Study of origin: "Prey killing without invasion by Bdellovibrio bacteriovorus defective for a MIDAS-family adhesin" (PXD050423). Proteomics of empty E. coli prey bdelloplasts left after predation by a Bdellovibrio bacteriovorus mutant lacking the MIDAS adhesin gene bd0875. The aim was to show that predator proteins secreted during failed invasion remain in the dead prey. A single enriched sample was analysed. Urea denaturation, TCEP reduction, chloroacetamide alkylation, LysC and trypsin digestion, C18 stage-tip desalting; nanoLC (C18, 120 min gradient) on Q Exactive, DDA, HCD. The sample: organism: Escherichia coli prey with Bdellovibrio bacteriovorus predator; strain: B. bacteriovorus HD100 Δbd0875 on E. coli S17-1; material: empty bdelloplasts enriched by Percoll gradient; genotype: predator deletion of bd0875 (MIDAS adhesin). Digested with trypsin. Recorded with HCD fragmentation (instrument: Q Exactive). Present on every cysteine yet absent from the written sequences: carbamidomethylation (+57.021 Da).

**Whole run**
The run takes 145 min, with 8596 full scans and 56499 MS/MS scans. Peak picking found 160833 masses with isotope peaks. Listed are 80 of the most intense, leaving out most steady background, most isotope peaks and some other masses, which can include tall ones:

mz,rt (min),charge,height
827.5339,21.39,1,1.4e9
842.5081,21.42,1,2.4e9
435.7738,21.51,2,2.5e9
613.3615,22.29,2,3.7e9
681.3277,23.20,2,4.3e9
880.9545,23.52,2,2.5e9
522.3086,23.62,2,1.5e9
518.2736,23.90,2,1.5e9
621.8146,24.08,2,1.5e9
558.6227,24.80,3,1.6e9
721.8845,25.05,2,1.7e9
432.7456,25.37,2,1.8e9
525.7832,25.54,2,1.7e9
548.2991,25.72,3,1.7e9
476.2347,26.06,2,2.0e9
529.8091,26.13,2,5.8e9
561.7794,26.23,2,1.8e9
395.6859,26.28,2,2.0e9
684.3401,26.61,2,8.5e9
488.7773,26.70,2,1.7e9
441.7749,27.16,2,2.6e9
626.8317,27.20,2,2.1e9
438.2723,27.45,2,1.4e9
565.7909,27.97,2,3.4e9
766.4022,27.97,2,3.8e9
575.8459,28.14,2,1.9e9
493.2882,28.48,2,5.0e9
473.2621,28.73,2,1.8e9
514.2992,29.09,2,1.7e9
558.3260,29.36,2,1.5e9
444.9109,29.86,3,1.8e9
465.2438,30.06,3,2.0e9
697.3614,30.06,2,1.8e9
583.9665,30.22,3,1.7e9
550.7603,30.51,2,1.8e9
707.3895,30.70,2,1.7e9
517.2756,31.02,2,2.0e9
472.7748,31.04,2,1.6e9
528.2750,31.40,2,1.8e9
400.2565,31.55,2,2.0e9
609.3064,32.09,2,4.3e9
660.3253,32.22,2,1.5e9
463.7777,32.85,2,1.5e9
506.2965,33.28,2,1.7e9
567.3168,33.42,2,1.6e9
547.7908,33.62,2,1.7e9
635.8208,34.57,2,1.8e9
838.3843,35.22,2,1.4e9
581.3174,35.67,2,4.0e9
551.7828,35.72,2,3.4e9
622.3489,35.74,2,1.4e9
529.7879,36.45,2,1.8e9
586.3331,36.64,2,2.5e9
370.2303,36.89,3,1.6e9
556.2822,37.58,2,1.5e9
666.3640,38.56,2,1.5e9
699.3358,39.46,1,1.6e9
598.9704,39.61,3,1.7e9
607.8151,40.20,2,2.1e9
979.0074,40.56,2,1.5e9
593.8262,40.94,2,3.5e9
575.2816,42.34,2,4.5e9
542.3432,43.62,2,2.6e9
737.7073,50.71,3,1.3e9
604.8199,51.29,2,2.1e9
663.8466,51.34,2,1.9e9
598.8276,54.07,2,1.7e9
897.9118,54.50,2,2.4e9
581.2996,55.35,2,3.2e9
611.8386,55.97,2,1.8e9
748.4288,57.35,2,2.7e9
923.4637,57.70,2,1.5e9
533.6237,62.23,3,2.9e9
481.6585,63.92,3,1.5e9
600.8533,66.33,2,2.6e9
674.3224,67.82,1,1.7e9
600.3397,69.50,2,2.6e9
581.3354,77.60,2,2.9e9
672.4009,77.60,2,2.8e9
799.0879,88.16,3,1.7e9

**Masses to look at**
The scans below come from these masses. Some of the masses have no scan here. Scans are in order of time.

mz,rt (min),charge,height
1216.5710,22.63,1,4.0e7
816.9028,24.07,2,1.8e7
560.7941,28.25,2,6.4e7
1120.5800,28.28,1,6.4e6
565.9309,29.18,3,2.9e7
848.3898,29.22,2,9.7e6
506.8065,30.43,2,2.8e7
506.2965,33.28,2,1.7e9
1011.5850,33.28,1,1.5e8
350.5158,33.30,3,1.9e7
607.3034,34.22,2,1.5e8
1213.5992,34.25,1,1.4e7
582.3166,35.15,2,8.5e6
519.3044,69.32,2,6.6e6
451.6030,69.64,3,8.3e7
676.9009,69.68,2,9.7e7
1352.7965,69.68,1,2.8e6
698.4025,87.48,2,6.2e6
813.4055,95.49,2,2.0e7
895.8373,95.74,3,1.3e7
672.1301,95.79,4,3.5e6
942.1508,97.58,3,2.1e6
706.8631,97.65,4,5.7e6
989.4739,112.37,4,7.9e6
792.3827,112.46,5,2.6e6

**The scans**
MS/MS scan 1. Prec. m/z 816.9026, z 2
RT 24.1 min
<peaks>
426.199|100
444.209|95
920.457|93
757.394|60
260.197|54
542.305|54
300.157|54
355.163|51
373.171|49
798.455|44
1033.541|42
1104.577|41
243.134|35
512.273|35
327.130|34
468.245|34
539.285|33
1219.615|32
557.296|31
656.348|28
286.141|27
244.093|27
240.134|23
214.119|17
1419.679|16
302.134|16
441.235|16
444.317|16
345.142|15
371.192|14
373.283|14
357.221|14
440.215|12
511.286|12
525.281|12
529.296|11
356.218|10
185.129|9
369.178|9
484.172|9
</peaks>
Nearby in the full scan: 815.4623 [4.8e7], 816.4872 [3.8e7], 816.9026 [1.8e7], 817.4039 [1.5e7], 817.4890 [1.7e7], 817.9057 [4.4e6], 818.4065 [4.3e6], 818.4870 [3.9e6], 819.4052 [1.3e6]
Possible sequences:
#1 VNEADALYTNPAQAR: 99%
Fragment annotation:
| m/z | ion |
|---|---|
| 920.457 | y8 |
| 757.394 | y7 |
| 542.305 | y5 |
| 300.157 | int. DAL |
| 1033.541 | y9 |
| 1104.577 | y10 |
| 1219.615 | y11 |
| 656.348 | y6 |
| 214.119 | b2 |
| 1419.679 | y13 |
| 371.192 | int. ADAL |
| 525.281 | y5-NH3 |

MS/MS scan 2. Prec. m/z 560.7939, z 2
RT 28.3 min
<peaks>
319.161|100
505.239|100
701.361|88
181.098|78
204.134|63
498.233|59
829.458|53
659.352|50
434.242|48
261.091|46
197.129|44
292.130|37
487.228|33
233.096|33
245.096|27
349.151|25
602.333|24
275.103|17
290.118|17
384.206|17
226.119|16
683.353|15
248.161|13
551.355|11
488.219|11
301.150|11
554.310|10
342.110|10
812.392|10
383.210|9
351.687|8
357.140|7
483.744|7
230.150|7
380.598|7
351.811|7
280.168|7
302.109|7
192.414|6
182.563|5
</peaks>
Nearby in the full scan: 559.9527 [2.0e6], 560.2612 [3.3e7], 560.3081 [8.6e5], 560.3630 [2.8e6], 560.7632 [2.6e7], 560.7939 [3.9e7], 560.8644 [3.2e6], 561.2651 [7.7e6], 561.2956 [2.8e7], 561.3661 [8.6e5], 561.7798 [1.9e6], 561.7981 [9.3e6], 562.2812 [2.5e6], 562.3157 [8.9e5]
Possible sequences:
#1 YQGIGPAWTK: 99%
Fragment annotation:
| m/z | ion |
|---|---|
| 829.458 | y8 |
| 659.352 | y6 |
| 434.242 | y3 |
| 292.130 | b2 |
| 349.151 | b3 |
| 602.333 | y5 |
| 275.103 | b2-NH3 |
| 226.119 | int. GPA |
| 248.161 | y2 |
| 230.150 | y2-H2O |

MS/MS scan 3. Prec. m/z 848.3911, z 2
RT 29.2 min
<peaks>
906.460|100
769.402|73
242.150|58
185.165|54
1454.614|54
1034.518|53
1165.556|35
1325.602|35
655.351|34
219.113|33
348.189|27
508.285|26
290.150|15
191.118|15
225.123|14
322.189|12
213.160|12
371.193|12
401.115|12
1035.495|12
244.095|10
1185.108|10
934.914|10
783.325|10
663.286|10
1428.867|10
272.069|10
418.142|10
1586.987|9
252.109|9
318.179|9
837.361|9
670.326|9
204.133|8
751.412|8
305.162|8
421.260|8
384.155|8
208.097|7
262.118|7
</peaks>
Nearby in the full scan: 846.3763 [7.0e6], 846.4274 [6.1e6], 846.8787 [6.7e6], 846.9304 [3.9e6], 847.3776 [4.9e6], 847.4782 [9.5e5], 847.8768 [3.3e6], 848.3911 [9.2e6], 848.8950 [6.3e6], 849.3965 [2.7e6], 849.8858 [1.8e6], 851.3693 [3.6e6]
Possible sequences:
#1 LQECMQHNFSVFR: 99%
Fragment annotation:
| m/z | ion |
|---|---|
| 906.460 | y7 |
| 769.402 | y6 |
| 242.150 | b2 |
| 1454.614 | y11 |
| 1034.518 | y8 |
| 1165.556 | y9 |
| 1325.602 | y10 |
| 655.351 | y5 |
| 508.285 | y4 |
| 225.123 | b2-NH3 |
| 322.189 | y2 |
| 371.193 | b3 |
| 783.325 | y12-NH3^2 |
| 663.286 | y10^2 |
| 418.142 | int. QEC |
| 252.109 | int. HN |
| 305.162 | y2-NH3 |
| 421.260 | y3 |
| 262.118 | int. NF |

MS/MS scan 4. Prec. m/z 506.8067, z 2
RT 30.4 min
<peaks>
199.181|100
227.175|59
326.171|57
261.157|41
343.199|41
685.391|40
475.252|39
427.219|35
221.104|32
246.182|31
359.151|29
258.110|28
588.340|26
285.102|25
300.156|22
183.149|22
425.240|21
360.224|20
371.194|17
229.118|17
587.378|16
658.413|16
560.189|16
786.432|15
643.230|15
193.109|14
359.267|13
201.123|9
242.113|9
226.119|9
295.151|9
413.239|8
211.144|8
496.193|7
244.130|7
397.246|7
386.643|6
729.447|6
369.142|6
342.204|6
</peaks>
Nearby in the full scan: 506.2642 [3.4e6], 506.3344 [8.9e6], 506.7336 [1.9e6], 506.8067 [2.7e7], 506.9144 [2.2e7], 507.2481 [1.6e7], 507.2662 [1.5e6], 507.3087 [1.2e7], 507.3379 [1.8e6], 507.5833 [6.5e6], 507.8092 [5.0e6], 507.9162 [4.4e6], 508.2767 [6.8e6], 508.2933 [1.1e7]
Possible sequences:
#1 LLTPIDVNK: 99%
Fragment annotation:
| m/z | ion |
|---|---|
| 199.181 | a2 |
| 227.175 | b2 |
| 326.171 | int. PID |
| 261.157 | y2 |
| 343.199 | y6^2 |
| 685.391 | y6 |
| 475.252 | y4 |
| 427.219 | int. TPID |
| 588.340 | y5 |
| 183.149 | int. PI-CO |
| 425.240 | int. PIDV |
| 360.224 | y3 |
| 229.118 | int. ID |
| 786.432 | y7 |
| 201.123 | int. ID-CO |
| 211.144 | int. PI |
| 244.130 | y2-NH3 |

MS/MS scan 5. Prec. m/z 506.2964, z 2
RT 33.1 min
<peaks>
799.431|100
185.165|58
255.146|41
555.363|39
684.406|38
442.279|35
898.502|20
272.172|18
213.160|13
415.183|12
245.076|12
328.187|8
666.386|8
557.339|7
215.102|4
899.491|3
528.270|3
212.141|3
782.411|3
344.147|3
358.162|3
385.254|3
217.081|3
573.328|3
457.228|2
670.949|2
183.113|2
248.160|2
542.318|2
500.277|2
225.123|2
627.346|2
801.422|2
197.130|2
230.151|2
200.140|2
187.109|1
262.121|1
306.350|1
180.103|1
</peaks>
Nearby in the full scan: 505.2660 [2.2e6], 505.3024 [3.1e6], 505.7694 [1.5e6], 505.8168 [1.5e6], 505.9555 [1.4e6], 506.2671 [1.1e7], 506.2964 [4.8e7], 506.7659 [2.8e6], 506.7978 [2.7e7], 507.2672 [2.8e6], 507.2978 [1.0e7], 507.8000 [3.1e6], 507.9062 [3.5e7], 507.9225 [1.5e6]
Possible sequences:
#1 IVDEIGLPR: 99%
Fragment annotation:
| m/z | ion |
|---|---|
| 799.431 | y7 |
| 185.165 | a2 |
| 255.146 | y2-NH3 |
| 555.363 | y5 |
| 684.406 | y6 |
| 442.279 | y4 |
| 898.502 | y8 |
| 272.172 | y2 |
| 213.160 | b2 |
| 415.183 | int. DEIG |
| 245.076 | int. DE |
| 328.187 | b3 |
| 215.102 | int. VD |
| 782.411 | y7-NH3 |
| 344.147 | int. VDE |
| 358.162 | int. DEI |
| 385.254 | y3 |
| 217.081 | int. DE-CO |
| 457.228 | b4 |
| 187.109 | int. VD-CO |

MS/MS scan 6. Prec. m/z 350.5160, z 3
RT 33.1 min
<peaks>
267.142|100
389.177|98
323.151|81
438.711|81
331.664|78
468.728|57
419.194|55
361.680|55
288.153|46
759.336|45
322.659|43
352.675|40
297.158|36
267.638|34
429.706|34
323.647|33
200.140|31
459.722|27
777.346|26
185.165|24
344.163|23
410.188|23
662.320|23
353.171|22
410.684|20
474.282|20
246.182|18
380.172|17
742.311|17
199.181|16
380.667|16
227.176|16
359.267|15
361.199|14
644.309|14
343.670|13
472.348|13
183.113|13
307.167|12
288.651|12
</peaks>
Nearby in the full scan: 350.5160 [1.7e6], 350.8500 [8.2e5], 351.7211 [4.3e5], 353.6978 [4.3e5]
Possible sequences: unidentified

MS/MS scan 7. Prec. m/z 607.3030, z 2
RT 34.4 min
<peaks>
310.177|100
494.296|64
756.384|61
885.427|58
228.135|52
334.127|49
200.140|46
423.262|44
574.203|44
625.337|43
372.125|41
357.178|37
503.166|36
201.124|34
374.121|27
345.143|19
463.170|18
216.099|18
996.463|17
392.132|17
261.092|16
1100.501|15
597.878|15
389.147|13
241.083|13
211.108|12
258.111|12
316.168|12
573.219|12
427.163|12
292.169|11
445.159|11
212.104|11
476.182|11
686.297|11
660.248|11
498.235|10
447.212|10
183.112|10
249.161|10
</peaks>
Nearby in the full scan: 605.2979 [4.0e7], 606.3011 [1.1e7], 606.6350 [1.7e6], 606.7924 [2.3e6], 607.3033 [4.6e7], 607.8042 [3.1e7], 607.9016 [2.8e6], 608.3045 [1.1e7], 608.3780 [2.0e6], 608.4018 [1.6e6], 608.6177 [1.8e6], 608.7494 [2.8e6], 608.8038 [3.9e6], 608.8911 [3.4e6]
Possible sequences:
#1 ISQEMMALYK: 99%
Fragment annotation:
| m/z | ion |
|---|---|
| 310.177 | y2 |
| 494.296 | y4 |
| 756.384 | y6 |
| 885.427 | y7 |
| 334.127 | int. MMA |
| 423.262 | y3 |
| 625.337 | y5 |
| 201.124 | b2 |
| 374.121 | int. EMM-H2O |
| 345.143 | int. SQE |
| 463.170 | int. EMMA |
| 216.099 | int. SQ |
| 996.463 | y8-NH3 |
| 392.132 | int. EMM |
| 261.092 | int. EM |
| 1100.501 | y9 |
| 389.147 | int. QEM |
| 258.111 | int. QE |
| 316.168 | int. MAL |
| 476.182 | int. SQEM |
| 498.235 | y8-H2O^2 |
| 447.212 | int. MMAL |
| 183.112 | b2-H2O |

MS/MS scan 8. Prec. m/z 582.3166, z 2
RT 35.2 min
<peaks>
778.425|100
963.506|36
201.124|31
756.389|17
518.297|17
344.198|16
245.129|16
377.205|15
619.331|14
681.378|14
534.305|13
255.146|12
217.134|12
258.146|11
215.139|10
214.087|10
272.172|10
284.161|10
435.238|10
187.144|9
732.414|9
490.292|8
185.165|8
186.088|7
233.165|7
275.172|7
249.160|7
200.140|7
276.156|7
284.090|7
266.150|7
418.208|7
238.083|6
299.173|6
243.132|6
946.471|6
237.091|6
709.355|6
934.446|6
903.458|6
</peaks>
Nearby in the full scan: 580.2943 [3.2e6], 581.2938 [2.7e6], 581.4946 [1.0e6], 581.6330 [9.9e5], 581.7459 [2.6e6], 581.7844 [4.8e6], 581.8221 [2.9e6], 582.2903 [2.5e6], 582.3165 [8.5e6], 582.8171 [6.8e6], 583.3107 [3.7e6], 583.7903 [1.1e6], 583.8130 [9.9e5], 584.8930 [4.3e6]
Possible sequences:
#1 SIGQPFVYPR: 99%
Fragment annotation:
| m/z | ion |
|---|---|
| 778.425 | y6 |
| 963.506 | y8 |
| 201.124 | b2 |
| 344.198 | int. PFV |
| 245.129 | int. PF |
| 681.378 | y5 |
| 534.305 | y4 |
| 255.146 | y2-NH3 |
| 217.134 | int. PF-CO |
| 258.146 | b3 |
| 272.172 | y2 |
| 435.238 | y3 |
| 186.088 | int. GQ |
| 418.208 | y3-NH3 |
| 299.173 | int. IGQ |

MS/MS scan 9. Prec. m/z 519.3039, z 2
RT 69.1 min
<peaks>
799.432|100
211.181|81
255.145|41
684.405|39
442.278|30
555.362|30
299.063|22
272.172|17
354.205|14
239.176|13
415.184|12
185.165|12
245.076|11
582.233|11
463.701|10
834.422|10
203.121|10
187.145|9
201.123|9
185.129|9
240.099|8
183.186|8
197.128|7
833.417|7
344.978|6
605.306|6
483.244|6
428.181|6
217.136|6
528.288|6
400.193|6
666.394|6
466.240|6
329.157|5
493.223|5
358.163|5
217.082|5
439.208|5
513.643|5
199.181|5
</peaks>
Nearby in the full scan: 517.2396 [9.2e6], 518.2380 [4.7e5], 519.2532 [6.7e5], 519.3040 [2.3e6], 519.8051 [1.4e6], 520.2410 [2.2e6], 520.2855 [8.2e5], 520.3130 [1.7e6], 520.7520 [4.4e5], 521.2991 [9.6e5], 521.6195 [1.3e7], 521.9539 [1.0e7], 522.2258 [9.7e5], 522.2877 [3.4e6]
Compared with scan 5, this peptide measures about 26.01 Da heavier. The peaks in common include that scan's y2, y4, y5, y6 and y7. Moved by the same mass: scan 5's b2 to 239.176, b3 to 354.205, b4 to 483.244.
Possible sequences:
#1 [+26.0157]-IVDEIGLPR: 85%
#2 anything else: 15%
Fragment annotation:
| m/z | ion |
|---|---|
| 799.432 | y7 |
| 211.181 | a2 |
| 255.145 | y2-NH3 |
| 684.405 | y6 |
| 442.278 | y4 |
| 555.362 | y5 |
| 272.172 | y2 |
| 354.205 | b3 |
| 239.176 | b2 |
| 415.184 | int. DEIG |
| 245.076 | int. DE |
| 483.244 | b4 |
| 666.394 | y6-H2O |
| 358.163 | int. DEI |
| 217.082 | int. DE-CO |

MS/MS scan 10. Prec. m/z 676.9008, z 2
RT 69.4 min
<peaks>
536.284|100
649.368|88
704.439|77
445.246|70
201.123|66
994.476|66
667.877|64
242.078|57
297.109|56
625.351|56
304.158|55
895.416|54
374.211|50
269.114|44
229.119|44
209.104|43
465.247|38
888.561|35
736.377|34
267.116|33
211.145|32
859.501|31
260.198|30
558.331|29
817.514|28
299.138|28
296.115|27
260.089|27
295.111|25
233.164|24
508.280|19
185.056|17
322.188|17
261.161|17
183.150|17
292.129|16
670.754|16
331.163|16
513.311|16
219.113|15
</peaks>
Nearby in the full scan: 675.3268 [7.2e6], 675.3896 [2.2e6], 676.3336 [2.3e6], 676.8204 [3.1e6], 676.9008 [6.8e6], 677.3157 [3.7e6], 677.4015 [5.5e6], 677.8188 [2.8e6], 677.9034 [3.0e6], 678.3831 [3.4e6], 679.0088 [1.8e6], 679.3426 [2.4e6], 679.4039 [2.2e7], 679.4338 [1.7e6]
Possible sequences:
#1 DLVHAIPLYAIK: 99%
Fragment annotation:
| m/z | ion |
|---|---|
| 536.284 | b5 |
| 649.368 | b6 |
| 704.439 | y6 |
| 445.246 | int. PLYA |
| 201.123 | a2 |
| 374.211 | int. PLY |
| 229.119 | b2 |
| 465.247 | b4 |
| 888.561 | y8 |
| 859.501 | b8 |
| 260.198 | y2 |
| 558.331 | int. PLYAI |
| 817.514 | y7 |
| 322.188 | int. HAI |
| 513.311 | y9^2 |

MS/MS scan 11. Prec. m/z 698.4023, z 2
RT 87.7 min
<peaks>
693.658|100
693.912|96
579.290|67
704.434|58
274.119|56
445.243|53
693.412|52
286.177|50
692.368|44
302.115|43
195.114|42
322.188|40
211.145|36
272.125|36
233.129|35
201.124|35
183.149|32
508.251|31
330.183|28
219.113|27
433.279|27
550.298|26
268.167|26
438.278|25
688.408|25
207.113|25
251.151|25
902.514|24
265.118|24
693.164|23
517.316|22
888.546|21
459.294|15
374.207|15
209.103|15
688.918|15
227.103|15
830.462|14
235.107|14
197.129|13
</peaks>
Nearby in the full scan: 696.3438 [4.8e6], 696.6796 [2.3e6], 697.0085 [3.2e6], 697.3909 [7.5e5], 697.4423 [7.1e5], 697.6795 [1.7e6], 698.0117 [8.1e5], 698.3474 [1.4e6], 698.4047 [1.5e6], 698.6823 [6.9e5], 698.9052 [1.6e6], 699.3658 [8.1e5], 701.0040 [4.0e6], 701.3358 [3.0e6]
Possible sequences: no confident match

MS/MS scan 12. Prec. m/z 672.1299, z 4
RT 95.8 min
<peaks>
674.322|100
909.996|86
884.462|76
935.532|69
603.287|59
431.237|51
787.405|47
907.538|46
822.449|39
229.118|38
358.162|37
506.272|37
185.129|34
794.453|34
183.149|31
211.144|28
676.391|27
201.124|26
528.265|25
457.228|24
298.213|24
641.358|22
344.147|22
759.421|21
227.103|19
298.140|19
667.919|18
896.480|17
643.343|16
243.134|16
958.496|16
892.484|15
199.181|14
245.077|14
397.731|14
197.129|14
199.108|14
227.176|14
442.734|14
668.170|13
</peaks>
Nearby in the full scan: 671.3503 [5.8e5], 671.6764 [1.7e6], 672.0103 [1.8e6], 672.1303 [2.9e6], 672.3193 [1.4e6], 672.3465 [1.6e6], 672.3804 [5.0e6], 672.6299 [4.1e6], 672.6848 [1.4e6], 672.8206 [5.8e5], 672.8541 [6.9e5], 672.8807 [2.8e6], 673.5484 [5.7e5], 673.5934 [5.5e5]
Possible sequences:
#1 LDEVIALLPGAERPTILPLAGDQQR: 90%
Fragment annotation:
| m/z | ion |
|---|---|
| 674.322 | y6 |
| 909.996 | y17^2 |
| 884.462 | y8 |
| 603.287 | y5 |
| 431.237 | y3 |
| 787.405 | y7 |
| 229.118 | b2 |
| 358.162 | b3 |
| 185.129 | int. IA |
| 183.149 | int. LP-CO |
| 211.144 | int. LP |
| 201.124 | a2 |
| 457.228 | b4 |
| 298.213 | int. IAL |
| 641.358 | b6 |
| 344.147 | int. DEV |
| 199.181 | int. LL-CO |
| 245.077 | int. DE |
| 199.108 | int. PT |
| 227.176 | int. LL |
| 442.734 | y8^2 |

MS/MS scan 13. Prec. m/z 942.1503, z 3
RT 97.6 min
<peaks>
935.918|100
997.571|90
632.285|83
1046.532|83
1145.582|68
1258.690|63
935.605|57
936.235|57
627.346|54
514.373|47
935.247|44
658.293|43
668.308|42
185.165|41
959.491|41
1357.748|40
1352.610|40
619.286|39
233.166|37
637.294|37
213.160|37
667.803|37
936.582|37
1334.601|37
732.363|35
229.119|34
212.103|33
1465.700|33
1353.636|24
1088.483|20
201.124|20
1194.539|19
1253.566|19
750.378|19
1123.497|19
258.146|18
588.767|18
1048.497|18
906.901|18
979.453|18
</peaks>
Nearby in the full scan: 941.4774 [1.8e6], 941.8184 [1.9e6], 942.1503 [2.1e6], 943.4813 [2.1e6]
Possible sequences:
#1 ELEHQLNDSGASAIVIVSNFAHTLEK isolated at M+2: 90%
Fragment annotation:
| m/z | ion |
|---|---|
| 632.285 | b12-H2O^2 |
| 1046.532 | y9 |
| 1145.582 | y10 |
| 1258.690 | y11 |
| 627.346 | y5 |
| 668.308 | b13-H2O^2 13C |
| 185.165 | int. IV-CO |
| 959.491 | y8 |
| 1357.748 | y12 |
| 1352.610 | b13 |
| 619.286 | b5-H2O |
| 637.294 | b5 |
| 213.160 | int. IV |
| 667.803 | b13-H2O^2 |
| 1334.601 | b13-H2O |
| 732.363 | b6-H2O |
| 1465.700 | b14 |
| 1194.539 | b11 |
| 750.378 | b6 |
| 1123.497 | b10 |
| 258.146 | y2-H2O |
| 588.767 | b11-H2O^2 |
| 979.453 | b8 |

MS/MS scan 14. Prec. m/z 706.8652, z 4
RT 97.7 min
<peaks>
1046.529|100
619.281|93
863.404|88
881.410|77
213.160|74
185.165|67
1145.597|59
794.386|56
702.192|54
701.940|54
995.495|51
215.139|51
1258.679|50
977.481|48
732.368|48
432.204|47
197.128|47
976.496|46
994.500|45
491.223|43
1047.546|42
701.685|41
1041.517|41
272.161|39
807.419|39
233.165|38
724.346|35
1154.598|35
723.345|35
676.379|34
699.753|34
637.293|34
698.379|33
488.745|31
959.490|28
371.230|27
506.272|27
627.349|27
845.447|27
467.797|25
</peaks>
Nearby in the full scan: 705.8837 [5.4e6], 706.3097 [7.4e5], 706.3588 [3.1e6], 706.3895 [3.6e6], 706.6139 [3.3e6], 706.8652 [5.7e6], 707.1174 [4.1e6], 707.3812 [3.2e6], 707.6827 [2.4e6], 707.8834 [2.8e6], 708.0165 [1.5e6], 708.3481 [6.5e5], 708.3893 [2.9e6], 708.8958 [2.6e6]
Possible sequences:
#1 ELEHQLNDSGASAIVIVSNFAHTLEK isolated at M+2: 85%
#2 anything else: 15%
Fragment annotation:
| m/z | ion |
|---|---|
| 1046.529 | y9 |
| 619.281 | b5-H2O |
| 1145.597 | y10 |
| 215.139 | a2 |
| 1258.679 | y11 |
| 732.368 | b6-H2O |
| 491.223 | b4-H2O |
| 272.161 | int. SAI |
| 724.346 | b14-H2O^2 |
| 637.293 | b5 |
| 698.379 | y6 |
| 959.490 | y8 |
| 371.230 | y3-H2O |
| 627.349 | y5 |
| 845.447 | y7 |

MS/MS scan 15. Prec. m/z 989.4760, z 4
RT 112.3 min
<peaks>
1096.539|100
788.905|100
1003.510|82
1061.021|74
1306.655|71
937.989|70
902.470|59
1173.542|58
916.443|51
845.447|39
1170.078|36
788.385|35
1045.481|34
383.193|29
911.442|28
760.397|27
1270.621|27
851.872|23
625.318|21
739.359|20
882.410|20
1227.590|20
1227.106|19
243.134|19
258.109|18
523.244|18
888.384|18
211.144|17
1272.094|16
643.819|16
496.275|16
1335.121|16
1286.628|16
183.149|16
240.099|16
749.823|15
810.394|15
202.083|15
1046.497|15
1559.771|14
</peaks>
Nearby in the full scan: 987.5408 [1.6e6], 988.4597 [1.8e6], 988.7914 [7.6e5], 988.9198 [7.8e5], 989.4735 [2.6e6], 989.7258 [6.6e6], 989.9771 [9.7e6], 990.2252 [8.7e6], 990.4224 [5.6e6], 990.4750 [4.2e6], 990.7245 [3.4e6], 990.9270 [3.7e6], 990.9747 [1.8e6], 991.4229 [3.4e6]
Possible sequences:
#1 PLLGDEYQEQLESNFADMANIGGRPGGAITAGCFLSR: 45%
#2 LPLGDEYQEQLESNFADMANIGGRPGGAITAGCFLSR: 30%
#3 anything else: 25%
Fragment annotation for the first candidate:
| m/z | ion |
|---|---|
| 1096.539 | y22^2 |
| 788.905 | y16^2 |
| 1003.510 | y20^2 |
| 1061.021 | y21^2 |
| 1306.655 | y13 |
| 937.989 | y19^2 |
| 902.470 | y18^2 |
| 1173.542 | b10 |
| 916.443 | b8 |
| 845.447 | y17^2 |
| 1170.078 | y23^2 |
| 788.385 | b7 |
| 1045.481 | b9 |
| 911.442 | y8 |
| 760.397 | y15^2 |
| 1270.621 | y25^2 |
| 625.318 | b6 |
| 739.359 | y6 |
| 1227.106 | y24^2 |
| 243.134 | int. LE |
| 258.109 | int. QE |
| 211.144 | b2 |
| 496.275 | b5 |
| 1335.121 | y26^2 |
| 1286.628 | b11 |
| 183.149 | a2 |
| 240.099 | int. QE-H2O |
| 810.394 | y7 |
| 202.083 | int. SN |
| 1559.771 | y16-NH3 |

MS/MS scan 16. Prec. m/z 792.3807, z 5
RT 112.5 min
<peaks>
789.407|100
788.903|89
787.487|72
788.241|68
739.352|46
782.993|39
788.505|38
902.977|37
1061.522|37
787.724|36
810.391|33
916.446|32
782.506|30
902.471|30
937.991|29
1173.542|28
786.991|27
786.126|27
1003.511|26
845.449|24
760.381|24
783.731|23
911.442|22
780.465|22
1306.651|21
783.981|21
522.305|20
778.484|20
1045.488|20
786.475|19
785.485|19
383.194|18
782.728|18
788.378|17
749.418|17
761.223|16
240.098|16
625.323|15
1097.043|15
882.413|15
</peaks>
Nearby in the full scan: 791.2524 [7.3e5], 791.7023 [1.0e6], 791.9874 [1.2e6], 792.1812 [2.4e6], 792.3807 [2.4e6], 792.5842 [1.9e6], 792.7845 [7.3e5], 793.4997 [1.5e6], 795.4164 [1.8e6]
Possible sequences:
#1 LPLGDEYQEQLESNFADMANIGGRPGGAITAGCFLSR isolated at M+3: 45%
#2 LPLGDEYQEQLESN[+0.9840]FADMANIGGRPGGAITAGCFLSR isolated at M+2: 35%
#3 LPLGDEYQEQLESNFADMAN[+0.9840]IGGRPGGAITAGCFLSR isolated at M+2: 5%
Fragment annotation for the first candidate:
| m/z | ion |
|---|---|
| 789.407 | y16^2 13C |
| 788.903 | y16^2 |
| 739.352 | y6 |
| 902.977 | y18^2 13C |
| 810.391 | y7 |
| 916.446 | b8 |
| 902.471 | y18^2 |
| 937.991 | y19^2 |
| 1173.542 | b10 |
| 1003.511 | y20^2 |
| 845.449 | y17^2 |
| 760.381 | y15^2 |
| 911.442 | y8 |
| 1306.651 | y13 |
| 522.305 | y4 |
| 1045.488 | b9 |
| 383.194 | int. PLGD |
| 788.378 | b7 |
| 625.323 | b6 |

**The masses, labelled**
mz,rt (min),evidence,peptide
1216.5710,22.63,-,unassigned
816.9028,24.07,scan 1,VNEADALYTNPAQAR
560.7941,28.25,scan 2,YQGIGPAWTK
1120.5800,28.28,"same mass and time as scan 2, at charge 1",YQGIGPAWTK
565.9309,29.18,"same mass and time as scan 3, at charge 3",LQECMQHNFSVFR
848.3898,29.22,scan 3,LQECMQHNFSVFR
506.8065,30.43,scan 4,LLTPIDVNK
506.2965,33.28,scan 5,IVDEIGLPR
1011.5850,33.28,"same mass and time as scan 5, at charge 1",IVDEIGLPR
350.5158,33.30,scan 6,unassigned
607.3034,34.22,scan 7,ISQEMMALYK
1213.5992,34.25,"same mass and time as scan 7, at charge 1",ISQEMMALYK
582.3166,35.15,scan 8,SIGQPFVYPR
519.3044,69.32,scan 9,[+26.0157]-IVDEIGLPR
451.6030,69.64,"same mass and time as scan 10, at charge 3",DLVHAIPLYAIK
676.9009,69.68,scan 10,DLVHAIPLYAIK
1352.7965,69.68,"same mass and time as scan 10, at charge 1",DLVHAIPLYAIK
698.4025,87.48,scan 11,unassigned
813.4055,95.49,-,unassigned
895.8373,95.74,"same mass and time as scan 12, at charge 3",LDEVIALLPGAERPTILPLAGDQQR
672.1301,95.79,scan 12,LDEVIALLPGAERPTILPLAGDQQR
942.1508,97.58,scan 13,ELEHQLNDSGASAIVIVSNFAHTLEK isolated at M+2
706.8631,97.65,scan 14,ELEHQLNDSGASAIVIVSNFAHTLEK isolated at M+2
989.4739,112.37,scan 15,PLLGDEYQEQLESNFADMANIGGRPGGAITAGCFLSR (only a guess)
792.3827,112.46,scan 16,LPLGDEYQEQLESNFADMANIGGRPGGAITAGCFLSR isolated at M+3 (uncertain)